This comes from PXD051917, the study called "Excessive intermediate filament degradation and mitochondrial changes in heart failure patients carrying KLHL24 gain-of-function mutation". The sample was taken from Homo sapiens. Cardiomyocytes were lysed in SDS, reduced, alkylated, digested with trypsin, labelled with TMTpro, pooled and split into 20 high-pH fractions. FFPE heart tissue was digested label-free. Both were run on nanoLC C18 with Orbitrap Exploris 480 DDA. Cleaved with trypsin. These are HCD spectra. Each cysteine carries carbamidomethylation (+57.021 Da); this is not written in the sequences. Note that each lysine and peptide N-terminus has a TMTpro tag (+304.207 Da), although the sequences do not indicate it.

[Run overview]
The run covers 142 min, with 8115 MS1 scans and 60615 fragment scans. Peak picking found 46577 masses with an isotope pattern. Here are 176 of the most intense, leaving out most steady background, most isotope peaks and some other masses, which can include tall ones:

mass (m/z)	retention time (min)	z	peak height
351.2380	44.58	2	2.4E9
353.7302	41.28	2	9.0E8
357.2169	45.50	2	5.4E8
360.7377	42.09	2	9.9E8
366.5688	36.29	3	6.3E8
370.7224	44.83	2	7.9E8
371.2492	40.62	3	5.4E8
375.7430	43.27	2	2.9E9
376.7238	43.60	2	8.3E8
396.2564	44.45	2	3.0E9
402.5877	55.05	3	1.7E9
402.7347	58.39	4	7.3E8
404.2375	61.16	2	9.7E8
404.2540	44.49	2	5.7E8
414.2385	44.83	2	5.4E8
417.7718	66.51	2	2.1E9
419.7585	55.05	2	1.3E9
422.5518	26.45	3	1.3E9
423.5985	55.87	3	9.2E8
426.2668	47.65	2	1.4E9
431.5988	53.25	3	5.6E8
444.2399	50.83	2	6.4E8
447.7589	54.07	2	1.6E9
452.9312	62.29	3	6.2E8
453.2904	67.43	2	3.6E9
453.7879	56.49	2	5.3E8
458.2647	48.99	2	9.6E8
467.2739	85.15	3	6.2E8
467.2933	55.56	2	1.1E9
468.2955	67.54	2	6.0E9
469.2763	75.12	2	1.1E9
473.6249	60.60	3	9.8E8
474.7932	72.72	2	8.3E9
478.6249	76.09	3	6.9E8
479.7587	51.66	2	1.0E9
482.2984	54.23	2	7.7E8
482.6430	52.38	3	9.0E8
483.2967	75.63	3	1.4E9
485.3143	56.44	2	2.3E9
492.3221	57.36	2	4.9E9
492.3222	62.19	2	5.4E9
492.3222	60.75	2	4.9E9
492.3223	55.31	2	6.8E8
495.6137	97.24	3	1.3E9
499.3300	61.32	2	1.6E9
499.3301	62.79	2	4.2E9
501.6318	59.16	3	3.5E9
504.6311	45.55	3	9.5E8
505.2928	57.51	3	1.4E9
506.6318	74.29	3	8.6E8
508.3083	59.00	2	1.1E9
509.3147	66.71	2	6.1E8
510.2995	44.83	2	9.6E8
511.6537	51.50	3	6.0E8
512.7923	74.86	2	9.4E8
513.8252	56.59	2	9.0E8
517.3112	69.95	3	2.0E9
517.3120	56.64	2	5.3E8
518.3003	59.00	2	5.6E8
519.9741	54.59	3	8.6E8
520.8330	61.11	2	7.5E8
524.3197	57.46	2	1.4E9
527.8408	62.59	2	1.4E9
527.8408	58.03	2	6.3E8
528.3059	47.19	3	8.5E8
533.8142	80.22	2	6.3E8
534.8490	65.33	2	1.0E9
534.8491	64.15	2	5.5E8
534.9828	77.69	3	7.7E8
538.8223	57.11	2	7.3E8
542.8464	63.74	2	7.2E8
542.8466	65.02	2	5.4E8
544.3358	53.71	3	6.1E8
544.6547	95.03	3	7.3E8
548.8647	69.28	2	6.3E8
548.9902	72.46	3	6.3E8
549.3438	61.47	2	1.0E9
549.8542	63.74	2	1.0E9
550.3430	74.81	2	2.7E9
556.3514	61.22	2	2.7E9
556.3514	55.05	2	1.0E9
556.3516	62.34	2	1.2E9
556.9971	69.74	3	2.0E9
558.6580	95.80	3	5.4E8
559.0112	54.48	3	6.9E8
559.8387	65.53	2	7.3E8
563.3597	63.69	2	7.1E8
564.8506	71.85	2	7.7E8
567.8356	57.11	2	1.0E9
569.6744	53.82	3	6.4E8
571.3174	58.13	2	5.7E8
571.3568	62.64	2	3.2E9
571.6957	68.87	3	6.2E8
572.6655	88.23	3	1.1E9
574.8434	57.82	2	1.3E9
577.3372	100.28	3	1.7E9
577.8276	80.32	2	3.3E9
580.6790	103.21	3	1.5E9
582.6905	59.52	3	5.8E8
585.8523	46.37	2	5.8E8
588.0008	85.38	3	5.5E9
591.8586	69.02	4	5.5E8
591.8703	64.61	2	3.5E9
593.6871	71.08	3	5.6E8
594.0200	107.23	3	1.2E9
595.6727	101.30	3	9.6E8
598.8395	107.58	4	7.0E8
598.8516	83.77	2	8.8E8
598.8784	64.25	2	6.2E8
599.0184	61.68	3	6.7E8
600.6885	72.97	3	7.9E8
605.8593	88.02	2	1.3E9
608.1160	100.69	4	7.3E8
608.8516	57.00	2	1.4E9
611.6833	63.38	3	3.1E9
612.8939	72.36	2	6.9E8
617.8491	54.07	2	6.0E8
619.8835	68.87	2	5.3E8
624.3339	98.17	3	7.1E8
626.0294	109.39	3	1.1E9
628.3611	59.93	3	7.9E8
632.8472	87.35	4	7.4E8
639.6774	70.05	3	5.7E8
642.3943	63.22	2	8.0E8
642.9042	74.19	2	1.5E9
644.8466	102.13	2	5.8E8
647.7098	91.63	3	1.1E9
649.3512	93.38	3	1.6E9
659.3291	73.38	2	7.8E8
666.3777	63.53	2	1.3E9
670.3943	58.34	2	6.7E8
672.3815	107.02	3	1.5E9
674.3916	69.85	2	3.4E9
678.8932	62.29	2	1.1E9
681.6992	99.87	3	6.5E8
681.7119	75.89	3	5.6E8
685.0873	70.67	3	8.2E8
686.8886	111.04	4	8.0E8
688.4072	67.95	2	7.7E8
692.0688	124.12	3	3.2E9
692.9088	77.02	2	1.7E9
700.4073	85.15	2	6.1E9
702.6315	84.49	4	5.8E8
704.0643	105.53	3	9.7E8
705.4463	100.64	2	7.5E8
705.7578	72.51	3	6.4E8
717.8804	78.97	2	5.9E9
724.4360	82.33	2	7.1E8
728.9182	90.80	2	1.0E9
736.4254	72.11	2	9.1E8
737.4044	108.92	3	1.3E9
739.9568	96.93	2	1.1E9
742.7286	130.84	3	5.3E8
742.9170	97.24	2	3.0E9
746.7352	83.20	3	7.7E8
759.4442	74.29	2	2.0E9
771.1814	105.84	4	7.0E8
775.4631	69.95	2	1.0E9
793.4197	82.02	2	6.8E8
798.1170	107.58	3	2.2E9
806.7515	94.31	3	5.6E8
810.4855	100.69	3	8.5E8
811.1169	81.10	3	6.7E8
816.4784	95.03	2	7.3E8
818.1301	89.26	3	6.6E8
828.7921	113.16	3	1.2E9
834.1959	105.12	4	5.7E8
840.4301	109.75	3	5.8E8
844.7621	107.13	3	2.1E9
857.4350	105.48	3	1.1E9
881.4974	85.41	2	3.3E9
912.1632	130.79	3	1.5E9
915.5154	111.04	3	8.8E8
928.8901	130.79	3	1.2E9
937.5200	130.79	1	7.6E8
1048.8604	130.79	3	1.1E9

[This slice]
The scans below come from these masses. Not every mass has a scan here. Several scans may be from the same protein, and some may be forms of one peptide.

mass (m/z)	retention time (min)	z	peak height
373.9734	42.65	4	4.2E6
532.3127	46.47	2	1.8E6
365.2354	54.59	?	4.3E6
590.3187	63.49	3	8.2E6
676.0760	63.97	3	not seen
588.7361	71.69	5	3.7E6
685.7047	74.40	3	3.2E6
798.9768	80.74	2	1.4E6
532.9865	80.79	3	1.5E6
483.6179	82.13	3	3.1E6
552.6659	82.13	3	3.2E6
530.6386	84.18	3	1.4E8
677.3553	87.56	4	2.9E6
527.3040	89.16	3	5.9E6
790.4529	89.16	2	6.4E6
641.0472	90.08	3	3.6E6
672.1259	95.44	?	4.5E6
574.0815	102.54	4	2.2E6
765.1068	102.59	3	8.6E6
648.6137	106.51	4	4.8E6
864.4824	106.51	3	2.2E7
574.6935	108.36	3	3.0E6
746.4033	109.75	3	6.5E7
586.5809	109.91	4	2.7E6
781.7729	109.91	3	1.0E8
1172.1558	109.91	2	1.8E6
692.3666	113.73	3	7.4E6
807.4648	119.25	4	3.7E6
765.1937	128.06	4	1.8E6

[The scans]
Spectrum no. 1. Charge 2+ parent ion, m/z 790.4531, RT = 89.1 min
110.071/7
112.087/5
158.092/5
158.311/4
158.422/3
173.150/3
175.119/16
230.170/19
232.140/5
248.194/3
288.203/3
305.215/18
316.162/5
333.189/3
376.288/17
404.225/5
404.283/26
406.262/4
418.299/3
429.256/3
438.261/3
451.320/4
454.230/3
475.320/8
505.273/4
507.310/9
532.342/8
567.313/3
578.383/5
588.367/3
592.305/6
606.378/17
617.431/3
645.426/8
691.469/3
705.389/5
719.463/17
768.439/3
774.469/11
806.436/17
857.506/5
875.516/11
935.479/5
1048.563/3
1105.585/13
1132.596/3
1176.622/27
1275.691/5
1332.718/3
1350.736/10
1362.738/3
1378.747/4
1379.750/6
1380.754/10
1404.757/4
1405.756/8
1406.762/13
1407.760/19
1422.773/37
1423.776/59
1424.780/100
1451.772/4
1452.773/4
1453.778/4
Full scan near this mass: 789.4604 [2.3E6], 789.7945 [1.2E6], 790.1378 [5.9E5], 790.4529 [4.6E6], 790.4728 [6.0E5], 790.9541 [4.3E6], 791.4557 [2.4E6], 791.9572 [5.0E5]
Best candidate: VAGLETISTATGR [0.99]
Protein: Delta(14)-sterol reductase TM7SF2 (TM7SF2, O76062)
What each peak is: y12 (1176.622), b1 (404.283), whole tag (305.215), a1 (376.288), y8 (806.436), y1 (175.119), y11 (1105.585), b6 (875.516), b5 (774.469), b2 (475.320), b4 (645.426), b3 (532.342), y6 (592.305), y4 (404.225), y9 (935.479), y1-NH3 (158.092), y7 (705.389), b6-H2O (857.506), immonium R-NH3 (112.087), y2 (232.140), y3-NH3 (316.162), y5 (505.273), y10 (1048.563), y3 (333.189), a4 (617.431)

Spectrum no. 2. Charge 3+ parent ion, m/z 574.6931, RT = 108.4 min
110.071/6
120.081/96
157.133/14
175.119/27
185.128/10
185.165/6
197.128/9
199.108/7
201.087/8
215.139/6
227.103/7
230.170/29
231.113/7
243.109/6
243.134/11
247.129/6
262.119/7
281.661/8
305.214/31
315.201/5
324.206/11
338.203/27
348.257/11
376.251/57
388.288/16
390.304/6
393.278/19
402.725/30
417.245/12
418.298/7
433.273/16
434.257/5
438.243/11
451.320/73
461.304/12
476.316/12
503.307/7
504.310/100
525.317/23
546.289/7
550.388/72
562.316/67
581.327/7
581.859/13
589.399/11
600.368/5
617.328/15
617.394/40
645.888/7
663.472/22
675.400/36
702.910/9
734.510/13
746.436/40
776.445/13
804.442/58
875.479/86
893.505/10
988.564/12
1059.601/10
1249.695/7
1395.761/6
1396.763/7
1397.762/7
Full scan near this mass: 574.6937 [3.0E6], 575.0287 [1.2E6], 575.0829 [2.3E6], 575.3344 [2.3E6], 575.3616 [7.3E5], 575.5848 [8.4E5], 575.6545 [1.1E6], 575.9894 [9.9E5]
Best candidate: QEIEALAIVK [0.99]
Protein: Isoform 3 of Kinesin-like protein KIF1B (KIF1B, O60333-3)
What each peak is: b5 (875.479), y1 (451.320), y2 (550.388), b2 (562.316), b4 (804.442), b3 (675.400), whole tag (305.214), y3 (663.472), b1 (433.273), a4 (776.445), y4 (734.510), b6 (988.564), b7 (1059.601)
Probable co-eluting peptide: AQLEFNQIKAEIER, 4+, precursor 575.08. Ions: y1 (175.119), y3 (417.245), b2 (504.310), y4 (546.289), y5 (617.328), b3 (617.394), b4 (746.436), b5 (893.505)

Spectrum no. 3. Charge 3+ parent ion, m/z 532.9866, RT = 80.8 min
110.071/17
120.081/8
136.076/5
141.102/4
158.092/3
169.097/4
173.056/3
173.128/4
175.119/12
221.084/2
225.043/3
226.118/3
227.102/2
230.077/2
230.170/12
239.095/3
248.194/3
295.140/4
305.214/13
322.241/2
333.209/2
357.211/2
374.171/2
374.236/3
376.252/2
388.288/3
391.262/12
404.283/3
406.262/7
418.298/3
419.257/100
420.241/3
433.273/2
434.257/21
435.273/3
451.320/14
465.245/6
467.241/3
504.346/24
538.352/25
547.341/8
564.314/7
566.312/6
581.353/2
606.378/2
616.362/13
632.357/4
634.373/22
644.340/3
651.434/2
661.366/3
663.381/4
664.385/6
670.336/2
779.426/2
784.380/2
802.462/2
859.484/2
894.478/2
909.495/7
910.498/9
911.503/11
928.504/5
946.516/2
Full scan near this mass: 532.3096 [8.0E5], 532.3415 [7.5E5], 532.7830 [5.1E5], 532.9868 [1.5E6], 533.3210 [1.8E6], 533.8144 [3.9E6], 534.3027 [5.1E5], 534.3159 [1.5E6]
Best candidate: ELSPAGSISK [0.99]
Protein: Poly(A)-specific ribonuclease PARN (PARN, O95453)
What each peak is: y2 (538.352), b3 (634.373), b1 (434.257), y1 (451.320), b3-H2O (616.362), whole tag (305.214), b2 (547.341), a1 (406.262), b7-H2O (928.504), int PAG (226.118), b6 (859.484), b5 (802.462), a3 (606.378), y3 (651.434), b7 (946.516)

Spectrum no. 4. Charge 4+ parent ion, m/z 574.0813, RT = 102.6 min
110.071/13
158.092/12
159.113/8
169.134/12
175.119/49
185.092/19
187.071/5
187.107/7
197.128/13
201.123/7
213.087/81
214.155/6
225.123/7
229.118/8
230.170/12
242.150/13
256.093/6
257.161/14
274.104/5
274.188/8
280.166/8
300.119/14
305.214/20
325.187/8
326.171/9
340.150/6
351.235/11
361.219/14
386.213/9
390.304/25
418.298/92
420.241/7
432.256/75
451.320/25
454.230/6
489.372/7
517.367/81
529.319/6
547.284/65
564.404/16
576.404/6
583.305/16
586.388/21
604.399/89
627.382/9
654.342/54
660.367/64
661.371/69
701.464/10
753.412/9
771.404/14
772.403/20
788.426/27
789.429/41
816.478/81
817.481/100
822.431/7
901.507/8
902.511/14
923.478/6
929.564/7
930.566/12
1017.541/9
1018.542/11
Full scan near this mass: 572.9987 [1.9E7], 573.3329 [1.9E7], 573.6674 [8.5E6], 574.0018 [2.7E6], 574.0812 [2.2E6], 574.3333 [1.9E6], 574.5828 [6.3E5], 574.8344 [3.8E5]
Best candidate: DYAVSTVPVADGLHLK [0.90]
Protein: N(G),N(G)-dimethylarginine dimethylaminohydrolase 1 (DDAH1, O94760)
What each peak is: b3 (654.342), y1 (451.320), whole tag (305.214), y2 (564.404), b2 (583.305), immonium H (110.071), y3++ (351.235), y3 (701.464), b4 (753.412), y9++ (627.382), b1 (420.241), b5-H2O (822.431), y7++ (529.319), b6-H2O (923.478)
Probable co-eluting peptide: LVSPDLQLDASVR, 3+, precursor 573.00. Ions: y1 (175.119), y2 (274.188), y3 (361.219), y4 (432.256), b2 (517.367), y5 (547.284), b3 (604.399), y6 (660.367), y7 (788.426), b5 (816.478), y8 (901.507), b6 (929.564)

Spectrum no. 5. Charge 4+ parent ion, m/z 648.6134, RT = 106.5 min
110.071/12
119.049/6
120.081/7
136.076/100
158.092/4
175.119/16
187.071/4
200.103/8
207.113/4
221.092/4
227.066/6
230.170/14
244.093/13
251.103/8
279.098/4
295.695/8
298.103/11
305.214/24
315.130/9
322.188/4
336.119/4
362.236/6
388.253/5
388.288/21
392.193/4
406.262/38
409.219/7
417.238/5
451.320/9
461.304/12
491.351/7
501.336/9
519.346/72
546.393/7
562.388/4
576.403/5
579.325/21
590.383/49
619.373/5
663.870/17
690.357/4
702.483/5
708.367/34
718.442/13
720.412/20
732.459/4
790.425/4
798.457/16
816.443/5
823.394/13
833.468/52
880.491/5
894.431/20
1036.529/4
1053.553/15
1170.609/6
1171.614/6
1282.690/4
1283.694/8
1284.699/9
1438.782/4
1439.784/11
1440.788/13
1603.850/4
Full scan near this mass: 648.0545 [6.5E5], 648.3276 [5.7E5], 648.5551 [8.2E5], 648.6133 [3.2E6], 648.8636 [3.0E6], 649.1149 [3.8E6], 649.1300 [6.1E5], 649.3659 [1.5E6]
Best candidate: TIAQDYGVLKADEGISFR [0.99]
Protein: Peroxiredoxin-1 (PRDX1, Q06830)
What each peak is: immonium Y (136.076), b2 (519.346), b5 (833.468), b3 (590.383), b1 (406.262), y6 (708.367), whole tag (305.214), y5 (579.325), y10++ (720.412), y8 (894.431), y9++ (663.870), y12++ (798.457), y1 (175.119), b7 (1053.553), b4 (718.442), y7 (823.394), int QD (244.093), int AQD (315.130), b2-H2O (501.336), int DY-CO (251.103), int AQ (200.103), y3 (409.219), a2 (491.351), int LK (546.393), immonium F (120.081), b5-NH3 (816.443), int KAD (619.373), int GVLK (702.483), int AD (187.071), y1-NH3 (158.092), y2 (322.188), int DY (279.098), int LKAD (732.459), int DYG (336.119), y3-NH3 (392.193), a3 (562.388), y6-H2O (690.357), b7-NH3 (1036.529), int YG (221.092)

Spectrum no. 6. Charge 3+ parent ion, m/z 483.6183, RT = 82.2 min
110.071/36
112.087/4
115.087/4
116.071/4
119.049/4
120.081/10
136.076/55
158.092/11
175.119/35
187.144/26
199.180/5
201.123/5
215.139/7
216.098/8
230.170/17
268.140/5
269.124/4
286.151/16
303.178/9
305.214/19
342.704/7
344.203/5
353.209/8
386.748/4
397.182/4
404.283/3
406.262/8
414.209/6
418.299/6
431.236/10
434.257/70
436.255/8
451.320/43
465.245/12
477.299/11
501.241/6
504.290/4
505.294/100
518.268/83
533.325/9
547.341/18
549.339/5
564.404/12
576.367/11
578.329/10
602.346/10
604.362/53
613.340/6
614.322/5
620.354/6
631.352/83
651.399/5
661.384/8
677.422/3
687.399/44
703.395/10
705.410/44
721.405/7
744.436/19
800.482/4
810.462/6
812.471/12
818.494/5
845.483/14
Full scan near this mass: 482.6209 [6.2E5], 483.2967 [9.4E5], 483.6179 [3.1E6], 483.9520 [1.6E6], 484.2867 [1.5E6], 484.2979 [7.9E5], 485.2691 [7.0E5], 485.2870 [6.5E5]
Best candidate: EAVTILSQQR [0.99]
Protein: Golgi-associated PDZ and coiled-coil motif-containing protein (GOPC, Q9HD26)
What each peak is: b2 (505.294), y4 (518.268), y5 (631.352), b1 (434.257), b3 (604.362), b4 (705.410), b4-H2O (687.399), y1 (175.119), int TI-CO (187.144), y6 (744.436), whole tag (305.214), y2-NH3 (286.151), y7 (845.483), y1-NH3 (158.092), a3 (576.367), a2 (477.299), y3 (431.236), y2 (303.178), a1 (406.262), int SQ (216.098), int TI (215.139), y4-NH3 (501.241), y5-H2O (613.340), y3-NH3 (414.209), b5 (818.494), int VT (201.123), y5-NH3 (614.322), immonium R-NH3 (112.087), b5-H2O (800.482)

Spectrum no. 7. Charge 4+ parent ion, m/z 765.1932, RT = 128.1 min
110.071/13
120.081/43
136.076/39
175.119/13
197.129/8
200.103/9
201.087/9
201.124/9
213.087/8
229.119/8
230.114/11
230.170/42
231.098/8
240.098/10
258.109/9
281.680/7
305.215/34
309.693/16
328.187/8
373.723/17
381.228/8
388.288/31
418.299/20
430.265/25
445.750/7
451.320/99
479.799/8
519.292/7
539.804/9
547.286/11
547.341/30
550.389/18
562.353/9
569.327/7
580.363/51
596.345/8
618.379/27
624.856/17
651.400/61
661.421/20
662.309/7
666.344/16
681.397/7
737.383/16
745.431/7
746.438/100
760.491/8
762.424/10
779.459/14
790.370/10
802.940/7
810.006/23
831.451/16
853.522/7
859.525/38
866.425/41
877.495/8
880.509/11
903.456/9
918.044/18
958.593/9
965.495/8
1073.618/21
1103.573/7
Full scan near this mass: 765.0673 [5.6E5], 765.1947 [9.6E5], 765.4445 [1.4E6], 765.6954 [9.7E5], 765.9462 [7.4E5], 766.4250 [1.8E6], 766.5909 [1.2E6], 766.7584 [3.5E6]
Best candidate: LEAQLVDLKSELTETQAEK [0.99]
Protein: Golgi-associated PDZ and coiled-coil motif-containing protein (GOPC, Q9HD26)
What each peak is: b4 (746.438), y1 (451.320), y3 (651.400), y2 (580.363), b5 (859.525), whole tag (305.215), b2 (547.341), b3 (618.379), b9++ (810.006), b7 (1073.618), int DLK (661.421), b1 (418.299), b11++ (918.044), y4 (779.459), y7-NH3++ (547.286), int TQ (230.114), y5 (880.509), y2-H2O (562.353), b6 (958.593), int EA (201.087), int AQ (200.103), int DL-CO (201.124), int TE (231.098), int VDLK (760.491), int DL (229.119), y4-H2O++ (381.228), int TE-H2O (213.087), int LVD (328.187), b10++ (853.522), y2-H2O++ (281.680)

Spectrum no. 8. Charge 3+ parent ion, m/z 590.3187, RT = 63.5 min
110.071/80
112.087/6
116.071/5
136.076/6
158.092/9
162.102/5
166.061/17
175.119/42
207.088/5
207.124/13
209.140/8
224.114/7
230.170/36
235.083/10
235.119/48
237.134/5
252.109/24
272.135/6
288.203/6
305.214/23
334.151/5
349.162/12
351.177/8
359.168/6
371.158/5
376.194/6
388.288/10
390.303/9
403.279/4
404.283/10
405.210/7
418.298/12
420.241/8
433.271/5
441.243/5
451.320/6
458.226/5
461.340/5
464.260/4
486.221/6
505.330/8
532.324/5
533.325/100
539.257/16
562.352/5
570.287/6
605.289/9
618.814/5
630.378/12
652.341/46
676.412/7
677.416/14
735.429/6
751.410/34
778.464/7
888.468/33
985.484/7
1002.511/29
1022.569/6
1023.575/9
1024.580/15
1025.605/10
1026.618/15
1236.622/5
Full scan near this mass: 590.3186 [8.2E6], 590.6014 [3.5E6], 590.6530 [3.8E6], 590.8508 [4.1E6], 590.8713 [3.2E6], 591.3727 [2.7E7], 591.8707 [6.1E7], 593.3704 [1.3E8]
Best candidate: LDPHNHVLYSNR [0.99]
Protein: Stress-induced-phosphoprotein 1 (STIP1, P31948)
What each peak is: b2 (533.325), immonium H (110.071), int PH (235.119), y5 (652.341), y1 (175.119), y6 (751.410), y7 (888.468), y8 (1002.511), int HN (252.109), whole tag (305.214), y4 (539.257), int PH-CO (207.124), int PHN (349.162), b1 (418.298), b3 (630.378), y1-NH3 (158.092), a1 (390.303), int NHV (351.177), a2 (505.330), int HV-CO (209.140), y8-NH3 (985.484), int HN-CO (224.114), immonium Y (136.076), immonium R-NH3 (112.087), y3 (376.194), y9++ (570.287), int PHNH (486.221), y3-NH3 (359.168), y2-NH3 (272.135), int HV (237.134), y10++ (618.814), y10 (1236.622), b5++ (441.243), int NHVL (464.260)

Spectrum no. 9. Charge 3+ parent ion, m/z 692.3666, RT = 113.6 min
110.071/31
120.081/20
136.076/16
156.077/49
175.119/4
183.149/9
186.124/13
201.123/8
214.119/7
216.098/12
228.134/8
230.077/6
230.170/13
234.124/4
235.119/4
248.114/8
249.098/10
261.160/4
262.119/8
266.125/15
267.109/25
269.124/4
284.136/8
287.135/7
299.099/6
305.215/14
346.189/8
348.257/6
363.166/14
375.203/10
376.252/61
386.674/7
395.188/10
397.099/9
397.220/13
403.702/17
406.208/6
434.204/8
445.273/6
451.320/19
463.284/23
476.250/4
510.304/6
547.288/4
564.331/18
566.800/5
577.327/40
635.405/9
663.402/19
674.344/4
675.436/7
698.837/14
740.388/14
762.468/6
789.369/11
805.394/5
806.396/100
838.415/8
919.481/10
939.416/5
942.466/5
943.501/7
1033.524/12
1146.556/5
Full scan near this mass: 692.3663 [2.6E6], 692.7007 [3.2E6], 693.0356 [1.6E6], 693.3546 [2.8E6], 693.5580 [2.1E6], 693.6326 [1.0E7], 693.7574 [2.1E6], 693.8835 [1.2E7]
Best candidate: ASNNDLNVATNFLLQH [0.99]
Protein: Ubiquitin-associated domain-containing protein 2 (UBAC2, Q8NBM4)
What each peak is: b5 (806.396), b1 (376.252), y1 (156.077), b3 (577.327), immonium H (110.071), y2-NH3 (267.109), b2 (463.284), immonium F (120.081), y2-H2O (266.125), int TNF (363.166), whole tag (305.215), y3 (397.220), int NV-CO (186.124), int TN (216.098), b7 (1033.524), b5-NH3 (789.369), b6 (919.481), int NFL (375.203), y2 (284.136), int LN (228.134), int NF (262.119), int ATNF (434.204), int NV (214.119), int ATN (287.135), y8 (943.501), a1 (348.257), y4 (510.304), int ND (230.077), b2-H2O (445.273), int TNFL (476.250), b4-NH3 (674.344), int FL (261.160), int NF-CO (234.124), int ATN-H2O (269.124)
Probable co-eluting peptide: TTGVVLDSGDGVTHAVPIYEGFAMPHSIMR, 5+, precursor 693.16. Ions: y1 (175.119), b3 (564.331), b4 (663.402), y6 (740.388), b5 (762.468), y8 (942.466), y10 (1146.556)

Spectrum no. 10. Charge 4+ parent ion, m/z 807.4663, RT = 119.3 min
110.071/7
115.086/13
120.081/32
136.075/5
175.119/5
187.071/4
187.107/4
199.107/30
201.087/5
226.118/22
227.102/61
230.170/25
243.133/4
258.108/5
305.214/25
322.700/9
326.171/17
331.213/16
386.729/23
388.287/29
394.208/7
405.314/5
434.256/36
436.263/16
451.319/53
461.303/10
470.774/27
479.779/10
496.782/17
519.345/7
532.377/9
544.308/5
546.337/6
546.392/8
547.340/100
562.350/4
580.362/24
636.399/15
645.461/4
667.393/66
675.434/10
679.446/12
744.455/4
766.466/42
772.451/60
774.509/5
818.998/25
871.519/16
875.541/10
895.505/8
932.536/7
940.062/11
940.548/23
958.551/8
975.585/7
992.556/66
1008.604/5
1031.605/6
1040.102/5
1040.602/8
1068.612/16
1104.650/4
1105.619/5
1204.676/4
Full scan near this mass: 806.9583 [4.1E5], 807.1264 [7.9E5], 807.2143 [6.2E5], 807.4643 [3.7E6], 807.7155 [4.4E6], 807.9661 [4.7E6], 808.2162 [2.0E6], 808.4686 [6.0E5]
Best candidate: ELPQVSFVKLEAEGVPEVSEK [0.99]
Protein: Glutaredoxin-3 (GLRX3, O76003)
What each peak is: b2 (547.340), y6 (992.556), y3 (667.393), int PE (227.102), b4 (772.451), y1 (451.319), y4 (766.466), b1 (434.256), immonium F (120.081), int PE-CO (199.107), whole tag (305.214), b9++ (818.998), y2 (580.362), b6-H2O (940.548), int PQ (226.118), y6++ (496.782), int VPE (326.171), b5 (871.519), b14++ (1068.612), int FVK (679.446), b11++ (940.062), b10++ (875.541), int KLE (675.434), int VK (532.377), b13++ isotope (1040.602), b6 (958.551), y5 (895.505), int KL (546.392), b12++ (975.585), a2 (519.345), b13++ (1040.102), int EA (201.087), b7 (1105.619), int VKLE (774.509), int AEG (258.108), int EG (187.071), y2-H2O (562.350), int VKL (645.461), int LE (243.133), int VS (187.107), a4 (744.455)

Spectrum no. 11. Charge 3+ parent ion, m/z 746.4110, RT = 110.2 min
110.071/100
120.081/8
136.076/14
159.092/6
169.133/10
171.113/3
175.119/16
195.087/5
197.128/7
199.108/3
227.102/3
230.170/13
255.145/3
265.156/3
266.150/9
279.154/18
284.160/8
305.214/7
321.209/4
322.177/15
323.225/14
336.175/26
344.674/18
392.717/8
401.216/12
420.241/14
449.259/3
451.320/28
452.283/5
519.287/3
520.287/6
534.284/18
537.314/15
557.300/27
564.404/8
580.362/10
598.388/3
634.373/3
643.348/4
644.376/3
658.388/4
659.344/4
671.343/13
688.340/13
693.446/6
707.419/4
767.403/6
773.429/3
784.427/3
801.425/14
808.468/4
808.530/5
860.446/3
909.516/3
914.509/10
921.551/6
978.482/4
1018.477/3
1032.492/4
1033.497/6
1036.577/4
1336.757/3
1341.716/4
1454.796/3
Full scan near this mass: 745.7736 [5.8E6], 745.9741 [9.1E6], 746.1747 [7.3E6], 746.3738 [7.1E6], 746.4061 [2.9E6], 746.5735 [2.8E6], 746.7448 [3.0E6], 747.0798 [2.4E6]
Best candidate: DHMLIPVSMSELEK [0.99]
Protein: N(G),N(G)-dimethylarginine dimethylaminohydrolase 1 (DDAH1, O94760)
What each peak is: immonium H (110.071), y1 (451.320), b2 (557.300), b3++ (344.674), b2++ (279.154), b1 (420.241), b4 (801.425), b3 (688.340), b4++ (401.216), int PV-CO (169.133), y2 (580.362), b5 (914.509), int PVS-H2O (266.150), int PVS (284.160), whole tag (305.214), int PV (197.128), y3 (693.446), y5 (909.516), a4 (773.429)

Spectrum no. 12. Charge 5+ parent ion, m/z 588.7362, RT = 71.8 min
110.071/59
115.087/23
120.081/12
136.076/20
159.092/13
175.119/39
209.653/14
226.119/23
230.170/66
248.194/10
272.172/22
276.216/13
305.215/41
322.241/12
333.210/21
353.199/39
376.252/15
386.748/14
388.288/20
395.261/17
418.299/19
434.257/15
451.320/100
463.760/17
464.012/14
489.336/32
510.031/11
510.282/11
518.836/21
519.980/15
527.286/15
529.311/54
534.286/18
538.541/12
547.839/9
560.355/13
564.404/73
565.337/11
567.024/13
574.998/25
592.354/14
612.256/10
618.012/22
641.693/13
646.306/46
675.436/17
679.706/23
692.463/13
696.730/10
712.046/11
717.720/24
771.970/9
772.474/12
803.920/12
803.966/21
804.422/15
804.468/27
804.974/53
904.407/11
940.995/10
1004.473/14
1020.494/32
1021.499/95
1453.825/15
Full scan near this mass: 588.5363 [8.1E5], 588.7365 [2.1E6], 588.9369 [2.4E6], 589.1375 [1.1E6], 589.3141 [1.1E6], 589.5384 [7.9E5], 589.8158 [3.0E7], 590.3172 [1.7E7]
Best candidate: RTYEEGLKHEANNPQLK [0.70]
Protein: Stress-induced-phosphoprotein 1 (STIP1, P31948), if the peptide is right
What each peak is: y1 (451.320), y2 (564.404), immonium H (110.071), b8+++ (529.311), whole tag (305.215), b9+++ (574.998), b13+++ (717.720), b12+++ (679.706), b10+++ (618.012), immonium Y (136.076), y4++ (395.261), y3-NH3 (675.436), y4-NH3++ (386.748), b11+++ (641.693), y3 (692.463)

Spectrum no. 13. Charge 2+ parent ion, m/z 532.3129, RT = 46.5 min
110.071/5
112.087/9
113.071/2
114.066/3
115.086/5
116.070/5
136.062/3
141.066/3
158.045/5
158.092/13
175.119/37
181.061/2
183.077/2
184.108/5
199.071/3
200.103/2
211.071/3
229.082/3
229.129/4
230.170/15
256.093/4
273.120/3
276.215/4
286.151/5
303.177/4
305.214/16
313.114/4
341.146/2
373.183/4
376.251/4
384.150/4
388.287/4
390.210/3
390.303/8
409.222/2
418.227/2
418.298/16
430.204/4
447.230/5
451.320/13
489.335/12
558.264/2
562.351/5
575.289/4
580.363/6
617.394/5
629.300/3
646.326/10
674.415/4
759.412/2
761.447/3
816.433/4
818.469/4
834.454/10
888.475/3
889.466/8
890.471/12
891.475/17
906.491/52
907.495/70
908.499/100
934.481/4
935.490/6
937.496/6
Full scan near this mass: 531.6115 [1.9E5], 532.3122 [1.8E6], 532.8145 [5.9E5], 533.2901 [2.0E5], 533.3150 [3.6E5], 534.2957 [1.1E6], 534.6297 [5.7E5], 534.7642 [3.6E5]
Best candidate: LAQGSGAR [0.99]
Protein: Signal peptide peptidase-like 2B (SPPL2B, Q8TCT7)
What each peak is: y1 (175.119), whole tag (305.214), b1 (418.298), y1-NH3 (158.092), b2 (489.335), y7 (646.326), immonium R-NH3 (112.087), a1 (390.303), y3-NH3 (286.151), y5 (447.230), b3 (617.394), y3 (303.177), y2-NH3 (229.129), y5-NH3 (430.204), y4-NH3 (373.183), b4 (674.415), b6 (818.469), y6 (575.289), int QGS (273.120), y7-NH3 (629.300), b5 (761.447), y4 (390.210), y6-NH3 (558.264)

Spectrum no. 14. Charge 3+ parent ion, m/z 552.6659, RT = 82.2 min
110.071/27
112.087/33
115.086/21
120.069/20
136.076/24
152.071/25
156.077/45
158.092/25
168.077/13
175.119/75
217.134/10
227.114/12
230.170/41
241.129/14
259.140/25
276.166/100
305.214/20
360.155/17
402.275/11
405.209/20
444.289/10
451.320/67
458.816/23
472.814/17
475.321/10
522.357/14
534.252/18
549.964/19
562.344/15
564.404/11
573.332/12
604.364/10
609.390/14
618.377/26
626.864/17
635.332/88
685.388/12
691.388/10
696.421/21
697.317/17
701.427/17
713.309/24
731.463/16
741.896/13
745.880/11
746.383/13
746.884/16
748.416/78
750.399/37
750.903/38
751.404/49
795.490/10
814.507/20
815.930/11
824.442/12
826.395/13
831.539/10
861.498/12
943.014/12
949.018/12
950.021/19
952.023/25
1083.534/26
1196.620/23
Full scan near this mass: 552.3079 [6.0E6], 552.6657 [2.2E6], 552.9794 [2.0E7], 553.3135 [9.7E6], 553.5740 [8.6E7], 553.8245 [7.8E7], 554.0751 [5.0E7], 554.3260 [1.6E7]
Best candidate: DSQLIVSSAK [0.99]
Protein: Wings apart-like protein homolog (WAPL, Q7Z5K2)
What each peak is: b3 (635.332), b4 (748.416), y1 (451.320), y4 (696.421), whole tag (305.214), y2 (522.357), y3 (609.390), b5 (861.498), y5 (795.490)

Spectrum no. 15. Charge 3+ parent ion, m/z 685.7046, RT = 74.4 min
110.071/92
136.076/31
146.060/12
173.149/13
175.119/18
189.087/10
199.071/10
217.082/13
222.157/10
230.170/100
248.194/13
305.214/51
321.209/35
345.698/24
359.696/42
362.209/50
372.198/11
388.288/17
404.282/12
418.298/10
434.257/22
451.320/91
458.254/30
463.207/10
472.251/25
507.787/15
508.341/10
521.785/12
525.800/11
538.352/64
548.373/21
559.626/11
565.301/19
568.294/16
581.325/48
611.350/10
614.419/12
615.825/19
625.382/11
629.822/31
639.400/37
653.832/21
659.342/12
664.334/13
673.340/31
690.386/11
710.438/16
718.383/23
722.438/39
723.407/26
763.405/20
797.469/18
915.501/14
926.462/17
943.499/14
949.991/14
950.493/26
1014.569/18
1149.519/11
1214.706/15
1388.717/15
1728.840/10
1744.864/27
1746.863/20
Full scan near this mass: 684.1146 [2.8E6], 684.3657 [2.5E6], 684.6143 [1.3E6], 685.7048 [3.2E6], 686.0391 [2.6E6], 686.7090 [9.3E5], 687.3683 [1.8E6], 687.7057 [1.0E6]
Best candidate: RFDGYVSESATSK [0.99]
Protein: Long-chain fatty acid transport protein 1 (SLC27A1, Q6PCB7)
What each peak is: y1 (451.320), y2 (538.352), whole tag (305.214), b3++ (362.209), y3 (639.400), immonium Y (136.076), b9++ (673.340), b8++ (629.822), b3 (723.407), b5++ (472.251), b4-NH3 (763.405), b7++ (565.301), y5 (797.469), b5-NH3 (926.462), y4 (710.438), b5 (943.499), a5 (915.501), b9-H2O++ (664.334), b6++ (521.785)

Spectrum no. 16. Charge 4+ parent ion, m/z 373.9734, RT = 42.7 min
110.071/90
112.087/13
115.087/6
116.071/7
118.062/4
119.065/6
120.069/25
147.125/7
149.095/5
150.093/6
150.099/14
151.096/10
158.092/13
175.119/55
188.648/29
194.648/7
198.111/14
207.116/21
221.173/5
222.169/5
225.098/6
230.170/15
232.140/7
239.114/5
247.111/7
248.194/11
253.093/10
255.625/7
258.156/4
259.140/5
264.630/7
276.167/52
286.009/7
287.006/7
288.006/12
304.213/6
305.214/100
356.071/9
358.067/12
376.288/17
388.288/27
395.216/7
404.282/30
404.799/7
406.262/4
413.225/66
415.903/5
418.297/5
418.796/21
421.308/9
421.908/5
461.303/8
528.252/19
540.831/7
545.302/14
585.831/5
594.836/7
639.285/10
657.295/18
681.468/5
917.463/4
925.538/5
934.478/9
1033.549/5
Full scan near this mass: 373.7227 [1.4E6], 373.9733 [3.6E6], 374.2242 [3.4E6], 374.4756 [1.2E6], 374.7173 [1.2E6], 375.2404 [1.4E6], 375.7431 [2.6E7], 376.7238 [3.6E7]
Best candidate: VKEDHTR [0.99]
Protein: Polypeptide N-acetylgalactosaminyltransferase 16 (GALNT16, Q8N428)
What each peak is: whole tag (305.214), immonium H (110.071), y3 (413.225), y1 (175.119), y2 (276.167), b1 (404.282), b2++ (418.796), y3++ (207.116), y4 (528.252), y5 (657.295), a1 (376.288), y6++ (545.302), y3-H2O++ (198.111), immonium R-NH3 (112.087), y1-NH3 (158.092), int DH (253.093), y5-H2O (639.285), y3-H2O (395.216), y4-H2O++ (255.625), b4++ (540.831), y4++ (264.630), int DH-CO (225.098), y2-NH3 (259.140), int HT (239.114), y2-H2O (258.156)

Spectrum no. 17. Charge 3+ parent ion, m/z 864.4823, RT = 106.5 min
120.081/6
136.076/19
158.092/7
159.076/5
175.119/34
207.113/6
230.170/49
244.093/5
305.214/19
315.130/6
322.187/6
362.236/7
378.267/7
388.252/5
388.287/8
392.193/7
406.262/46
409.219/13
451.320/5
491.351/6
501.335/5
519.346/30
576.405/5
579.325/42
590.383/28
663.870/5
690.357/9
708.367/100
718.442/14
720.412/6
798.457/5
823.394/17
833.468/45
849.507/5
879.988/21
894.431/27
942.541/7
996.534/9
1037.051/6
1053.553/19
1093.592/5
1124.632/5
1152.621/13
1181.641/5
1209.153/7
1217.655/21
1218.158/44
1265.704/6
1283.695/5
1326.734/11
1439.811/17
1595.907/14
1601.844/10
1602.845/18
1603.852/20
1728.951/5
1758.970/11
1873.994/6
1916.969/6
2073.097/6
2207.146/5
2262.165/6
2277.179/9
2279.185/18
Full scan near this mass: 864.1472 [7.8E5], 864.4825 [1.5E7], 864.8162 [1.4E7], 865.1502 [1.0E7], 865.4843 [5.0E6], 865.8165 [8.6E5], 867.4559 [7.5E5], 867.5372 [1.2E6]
Same neutral mass as scan 5, at another charge and at about the same time. Recurring here: scan 5's y3, y5, y6, y7, y8, y9++, y10++ and y12++.
Best candidate: TIAQDYGVLKADEGISFR [0.99]
Protein: Peroxiredoxin-1 (PRDX1, Q06830)
What each peak is: y6 (708.367), b1 (406.262), b5 (833.468), y5 (579.325), y1 (175.119), b2 (519.346), b3 (590.383), y8 (894.431), y13++ (879.988), whole tag (305.214), immonium Y (136.076), b7 (1053.553), y7 (823.394), y10 (1439.811), b4 (718.442), y12 (1595.907), b8 (1152.621), y3 (409.219), y13 (1758.970), y9 (1326.734), y6-H2O (690.357), b6 (996.534), y1-NH3 (158.092), a1 (378.267), b17++ (1209.153), y3-NH3 (392.193), b12++ (942.541), y14 (1873.994), b9 (1265.704), y16++ (1037.051), a2 (491.351), y16 (2073.097), y2 (322.187), immonium F (120.081), y10++ (720.412), int AQD (315.130), b2-H2O (501.335), y12++ (798.457), y9++ (663.870), y17++ (1093.592), b10++ (849.507), int QD (244.093), a8 (1124.632)

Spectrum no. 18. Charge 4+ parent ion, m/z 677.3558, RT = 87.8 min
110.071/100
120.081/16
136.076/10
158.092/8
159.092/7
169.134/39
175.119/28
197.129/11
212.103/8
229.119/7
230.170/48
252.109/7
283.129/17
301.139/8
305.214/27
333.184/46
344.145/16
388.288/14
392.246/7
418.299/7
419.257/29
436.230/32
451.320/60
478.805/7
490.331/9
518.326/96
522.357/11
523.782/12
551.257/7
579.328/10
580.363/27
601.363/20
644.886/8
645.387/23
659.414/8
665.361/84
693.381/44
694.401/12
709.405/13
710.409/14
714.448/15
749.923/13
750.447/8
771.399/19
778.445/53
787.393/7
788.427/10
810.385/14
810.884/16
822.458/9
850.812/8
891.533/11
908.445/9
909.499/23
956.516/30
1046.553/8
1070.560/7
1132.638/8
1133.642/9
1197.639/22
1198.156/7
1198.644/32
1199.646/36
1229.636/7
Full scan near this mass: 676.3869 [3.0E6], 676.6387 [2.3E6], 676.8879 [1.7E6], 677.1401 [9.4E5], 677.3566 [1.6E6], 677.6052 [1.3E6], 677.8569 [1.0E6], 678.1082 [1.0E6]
Best candidate: NVM[Oxidation]LLPVGSADDGAHSQNEK [0.99]
Protein: Cytosolic non-specific dipeptidase (CNDP2, Q96KP4)
What each peak is: immonium H (110.071), b2 (518.326), b3 (665.361), y1 (451.320), b4 (778.445), int PV-CO (169.134), b1 (419.257), whole tag (305.214), y2 (580.363), y5 (909.499), b3-CH4SO (601.363), y13++ isotope (810.884), b4-CH4SO (714.448), y13++ (810.385), y3 (694.401), y6++ (523.782), int PV (197.129), b5 (891.533), a2 (490.331), y4 (822.458), y15++ (908.445), y6 (1046.553), a4 (750.447)

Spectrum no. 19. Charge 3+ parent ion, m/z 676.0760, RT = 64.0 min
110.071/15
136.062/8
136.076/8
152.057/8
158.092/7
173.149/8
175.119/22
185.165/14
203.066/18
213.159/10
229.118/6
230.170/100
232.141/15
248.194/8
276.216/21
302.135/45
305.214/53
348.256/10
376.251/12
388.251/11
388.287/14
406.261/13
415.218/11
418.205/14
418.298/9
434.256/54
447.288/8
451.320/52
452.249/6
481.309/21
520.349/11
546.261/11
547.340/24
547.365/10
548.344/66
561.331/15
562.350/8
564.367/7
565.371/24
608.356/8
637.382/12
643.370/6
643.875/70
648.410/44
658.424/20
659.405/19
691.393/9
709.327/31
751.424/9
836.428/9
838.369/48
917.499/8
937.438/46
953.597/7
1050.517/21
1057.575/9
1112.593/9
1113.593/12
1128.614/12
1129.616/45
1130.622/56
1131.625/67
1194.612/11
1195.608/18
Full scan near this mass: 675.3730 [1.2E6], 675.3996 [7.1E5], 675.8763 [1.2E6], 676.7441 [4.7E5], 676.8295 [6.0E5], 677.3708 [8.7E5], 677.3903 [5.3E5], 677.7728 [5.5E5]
Best candidate: AANVQEPEKK [0.45]
Protein: Ribosomal RNA processing protein 1 homolog A (RRP1, P56182), if the peptide is right
What each peak is: whole tag (305.214), y1 (451.320), b3 (561.331), b1 (376.251), a1 (348.256), b6 (917.499), b2 (447.288), b4-NH3 (643.370)

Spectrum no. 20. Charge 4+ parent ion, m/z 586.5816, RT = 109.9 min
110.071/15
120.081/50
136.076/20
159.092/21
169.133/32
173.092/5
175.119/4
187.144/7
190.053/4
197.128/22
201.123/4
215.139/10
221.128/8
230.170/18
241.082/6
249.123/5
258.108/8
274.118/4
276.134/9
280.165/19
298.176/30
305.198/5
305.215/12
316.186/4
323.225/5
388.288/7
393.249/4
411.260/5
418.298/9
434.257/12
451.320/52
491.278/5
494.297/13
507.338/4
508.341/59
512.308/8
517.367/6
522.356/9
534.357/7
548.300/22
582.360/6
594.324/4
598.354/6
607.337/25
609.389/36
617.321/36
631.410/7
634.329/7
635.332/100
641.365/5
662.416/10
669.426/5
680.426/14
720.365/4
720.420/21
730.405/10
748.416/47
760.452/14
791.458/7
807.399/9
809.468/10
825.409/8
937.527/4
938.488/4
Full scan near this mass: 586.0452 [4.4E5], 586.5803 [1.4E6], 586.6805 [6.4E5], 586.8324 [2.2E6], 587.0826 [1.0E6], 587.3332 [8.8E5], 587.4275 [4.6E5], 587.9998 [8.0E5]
Best candidate: EGGSIPVTLTFQEATGK [0.99]
Protein: Cytosolic non-specific dipeptidase (CNDP2, Q96KP4)
What each peak is: b4 (635.332), y2 (508.341), y1 (451.320), immonium F (120.081), b5 (748.416), y3 (609.389), b4-H2O (617.321), int PV-CO (169.133), int SIP (298.176), a4 (607.337), b3 (548.300), int PV (197.128), a5 (720.420), int SIP-H2O (280.165), y4 (680.426), whole tag (305.215), b1 (434.257), b5-H2O (730.405), int TL (215.139), y4-H2O (662.416), y5 (809.468), int FQ (276.134), int TF-CO (221.128), int PVTLT (512.308), int QE (258.108), y5-H2O (791.458), int TL-CO (187.144), y3++ (305.198), int TF (249.123), int IPVT (411.260), b2 (491.278), int AT (173.092), int TLT (316.186), y6 (937.527), int SI (201.123)

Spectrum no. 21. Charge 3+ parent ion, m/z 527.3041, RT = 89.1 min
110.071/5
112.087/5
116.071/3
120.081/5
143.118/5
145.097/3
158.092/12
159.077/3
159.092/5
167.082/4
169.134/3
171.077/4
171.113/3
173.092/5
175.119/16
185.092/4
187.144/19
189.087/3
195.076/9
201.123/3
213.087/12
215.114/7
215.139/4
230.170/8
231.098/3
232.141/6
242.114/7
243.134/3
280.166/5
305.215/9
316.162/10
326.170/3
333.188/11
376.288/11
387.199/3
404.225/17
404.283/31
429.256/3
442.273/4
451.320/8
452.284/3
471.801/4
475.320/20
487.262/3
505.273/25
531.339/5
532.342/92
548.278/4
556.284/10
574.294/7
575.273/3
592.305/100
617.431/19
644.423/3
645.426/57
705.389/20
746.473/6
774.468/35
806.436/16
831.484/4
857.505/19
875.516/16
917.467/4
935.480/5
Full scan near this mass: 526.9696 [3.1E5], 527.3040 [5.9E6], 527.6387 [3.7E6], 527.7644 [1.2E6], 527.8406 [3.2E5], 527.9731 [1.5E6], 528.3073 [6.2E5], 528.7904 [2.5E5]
Same neutral mass as scan 1, in a different charge state and at about the same time. The peaks in common include that scan's y2, y3, y4, y5, y6, y7, y8 and y9.
Best candidate: VAGLETISTATGR [0.99]
Protein: Delta(14)-sterol reductase TM7SF2 (TM7SF2, O76062)
What each peak is: y6 (592.305), b3 (532.342), b4 (645.426), b5 (774.468), b1 (404.283), y5 (505.273), b2 (475.320), y7 (705.389), int TI-CO (187.144), b6-H2O (857.505), a4 (617.431), y4 (404.225), b6 (875.516), y8 (806.436), y1 (175.119), int ET-H2O (213.087), y1-NH3 (158.092), y3 (333.188), a1 (376.288), y3-NH3 (316.162), whole tag (305.215), y6-H2O (574.294), y2-NH3 (215.114), y2 (232.141), a5 (746.473), int GL-CO (143.118), immonium R-NH3 (112.087), int TA (173.092), y9 (935.480), int ST-H2O (171.077), int TI (215.139), y9-H2O (917.467), y4-NH3 (387.199), y5-H2O (487.262), int TA-CO (145.097), int ET (231.098), int LE (243.134), y6-NH3 (575.273), int IS (201.123), int TG (159.077), int GL (171.113), int ST (189.087)

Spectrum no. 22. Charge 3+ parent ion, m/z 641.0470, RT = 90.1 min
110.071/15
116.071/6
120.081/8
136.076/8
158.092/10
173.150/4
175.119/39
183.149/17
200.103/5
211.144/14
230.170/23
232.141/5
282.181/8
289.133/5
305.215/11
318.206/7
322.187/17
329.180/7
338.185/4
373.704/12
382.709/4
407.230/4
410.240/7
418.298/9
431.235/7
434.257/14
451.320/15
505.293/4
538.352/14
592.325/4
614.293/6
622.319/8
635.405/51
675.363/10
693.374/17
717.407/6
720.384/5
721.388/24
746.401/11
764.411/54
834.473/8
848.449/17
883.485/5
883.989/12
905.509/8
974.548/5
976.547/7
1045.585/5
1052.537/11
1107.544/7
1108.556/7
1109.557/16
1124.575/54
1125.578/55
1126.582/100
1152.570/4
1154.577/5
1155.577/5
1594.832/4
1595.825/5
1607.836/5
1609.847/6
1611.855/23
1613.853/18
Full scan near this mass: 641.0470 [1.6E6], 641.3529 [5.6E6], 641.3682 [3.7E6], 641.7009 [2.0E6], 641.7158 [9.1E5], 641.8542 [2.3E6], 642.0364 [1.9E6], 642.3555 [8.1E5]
Best candidate: EASTAPLAQIPSK [0.99]
Protein: Long-chain fatty acid transport protein 1 (SLC27A1, Q6PCB7)
What each peak is: b5 (764.411), y3 (635.405), b4 (693.374), y1 (451.320), b1 (434.257), y2 (538.352), whole tag (305.215), b5-H2O (746.401), b4-H2O (675.363), int APL (282.181), int PLAQ (410.240), y3++ (318.206), b7 (974.548), b8 (1045.585), b2 (505.293), b3 (592.325)
Probable co-eluting peptide: EMGVIAAMR, 2+, precursor 641.35. Ions: y1 (175.119), b3 (622.319), y7 (717.407), b4 (721.388), b5 (834.473), y8 (848.449), b6 (905.509), b7 (976.547)

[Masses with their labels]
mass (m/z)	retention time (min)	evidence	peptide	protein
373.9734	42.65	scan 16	VKEDHTR	GALNT16
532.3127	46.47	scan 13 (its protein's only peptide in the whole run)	LAQGSGAR	SPPL2B (rests on one peptide)
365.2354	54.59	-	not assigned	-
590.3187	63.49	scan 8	LDPHNHVLYSNR	STIP1
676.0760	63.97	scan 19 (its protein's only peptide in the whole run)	AANVQEPEKK (only a guess)	RRP1, if the peptide is right (rests on one peptide)
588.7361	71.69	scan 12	RTYEEGLKHEANNPQLK (uncertain)	STIP1, if the peptide is right
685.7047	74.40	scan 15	RFDGYVSESATSK	SLC27A1
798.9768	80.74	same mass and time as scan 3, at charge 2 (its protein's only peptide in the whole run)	ELSPAGSISK	PARN (rests on one peptide)
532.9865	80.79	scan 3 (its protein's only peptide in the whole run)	ELSPAGSISK	PARN (rests on one peptide)
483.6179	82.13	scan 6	EAVTILSQQR	GOPC
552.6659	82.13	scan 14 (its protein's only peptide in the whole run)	DSQLIVSSAK	WAPL (rests on one peptide)
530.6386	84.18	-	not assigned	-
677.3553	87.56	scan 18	NVM[Oxidation]LLPVGSADDGAHSQNEK	CNDP2
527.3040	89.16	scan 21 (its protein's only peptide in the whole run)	VAGLETISTATGR	TM7SF2 (rests on one peptide)
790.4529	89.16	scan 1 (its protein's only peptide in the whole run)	VAGLETISTATGR	TM7SF2 (rests on one peptide)
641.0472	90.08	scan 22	EASTAPLAQIPSK	SLC27A1
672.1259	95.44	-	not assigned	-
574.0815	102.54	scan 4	DYAVSTVPVADGLHLK	DDAH1
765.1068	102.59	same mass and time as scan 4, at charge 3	DYAVSTVPVADGLHLK	DDAH1
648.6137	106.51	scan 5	TIAQDYGVLKADEGISFR	PRDX1
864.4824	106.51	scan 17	TIAQDYGVLKADEGISFR	PRDX1
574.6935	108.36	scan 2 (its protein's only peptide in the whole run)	QEIEALAIVK	KIF1B (rests on one peptide)
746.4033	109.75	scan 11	DHMLIPVSMSELEK	DDAH1
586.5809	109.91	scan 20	EGGSIPVTLTFQEATGK	CNDP2
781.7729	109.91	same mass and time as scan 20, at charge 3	EGGSIPVTLTFQEATGK	CNDP2
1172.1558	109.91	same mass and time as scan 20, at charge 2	EGGSIPVTLTFQEATGK	CNDP2
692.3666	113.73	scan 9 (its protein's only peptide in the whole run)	ASNNDLNVATNFLLQH	UBAC2 (rests on one peptide)
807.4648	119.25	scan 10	ELPQVSFVKLEAEGVPEVSEK	GLRX3
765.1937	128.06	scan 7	LEAQLVDLKSELTETQAEK	GOPC

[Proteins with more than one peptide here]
- Scans 4 and 11: 2 peptides of N(G),N(G)-dimethylarginine dimethylaminohydrolase 1 (DDAH1, O94760). These scans cover residues 160-175 and 254-267 of its 285 residues.
- Scans 6 and 7: 2 peptides of Golgi-associated PDZ and coiled-coil motif-containing protein (GOPC, Q9HD26). These scans cover residues 94-112 and 351-360 of its 462 residues.
- Scans 15 and 22: 2 peptides of Long-chain fatty acid transport protein 1 (SLC27A1, Q6PCB7). These scans cover residues 226-238 and 462-474 of its 646 residues.
- Scans 18 and 20: 2 peptides of Cytosolic non-specific dipeptidase (CNDP2, Q96KP4). These scans cover residues 414-450 of its 475 residues.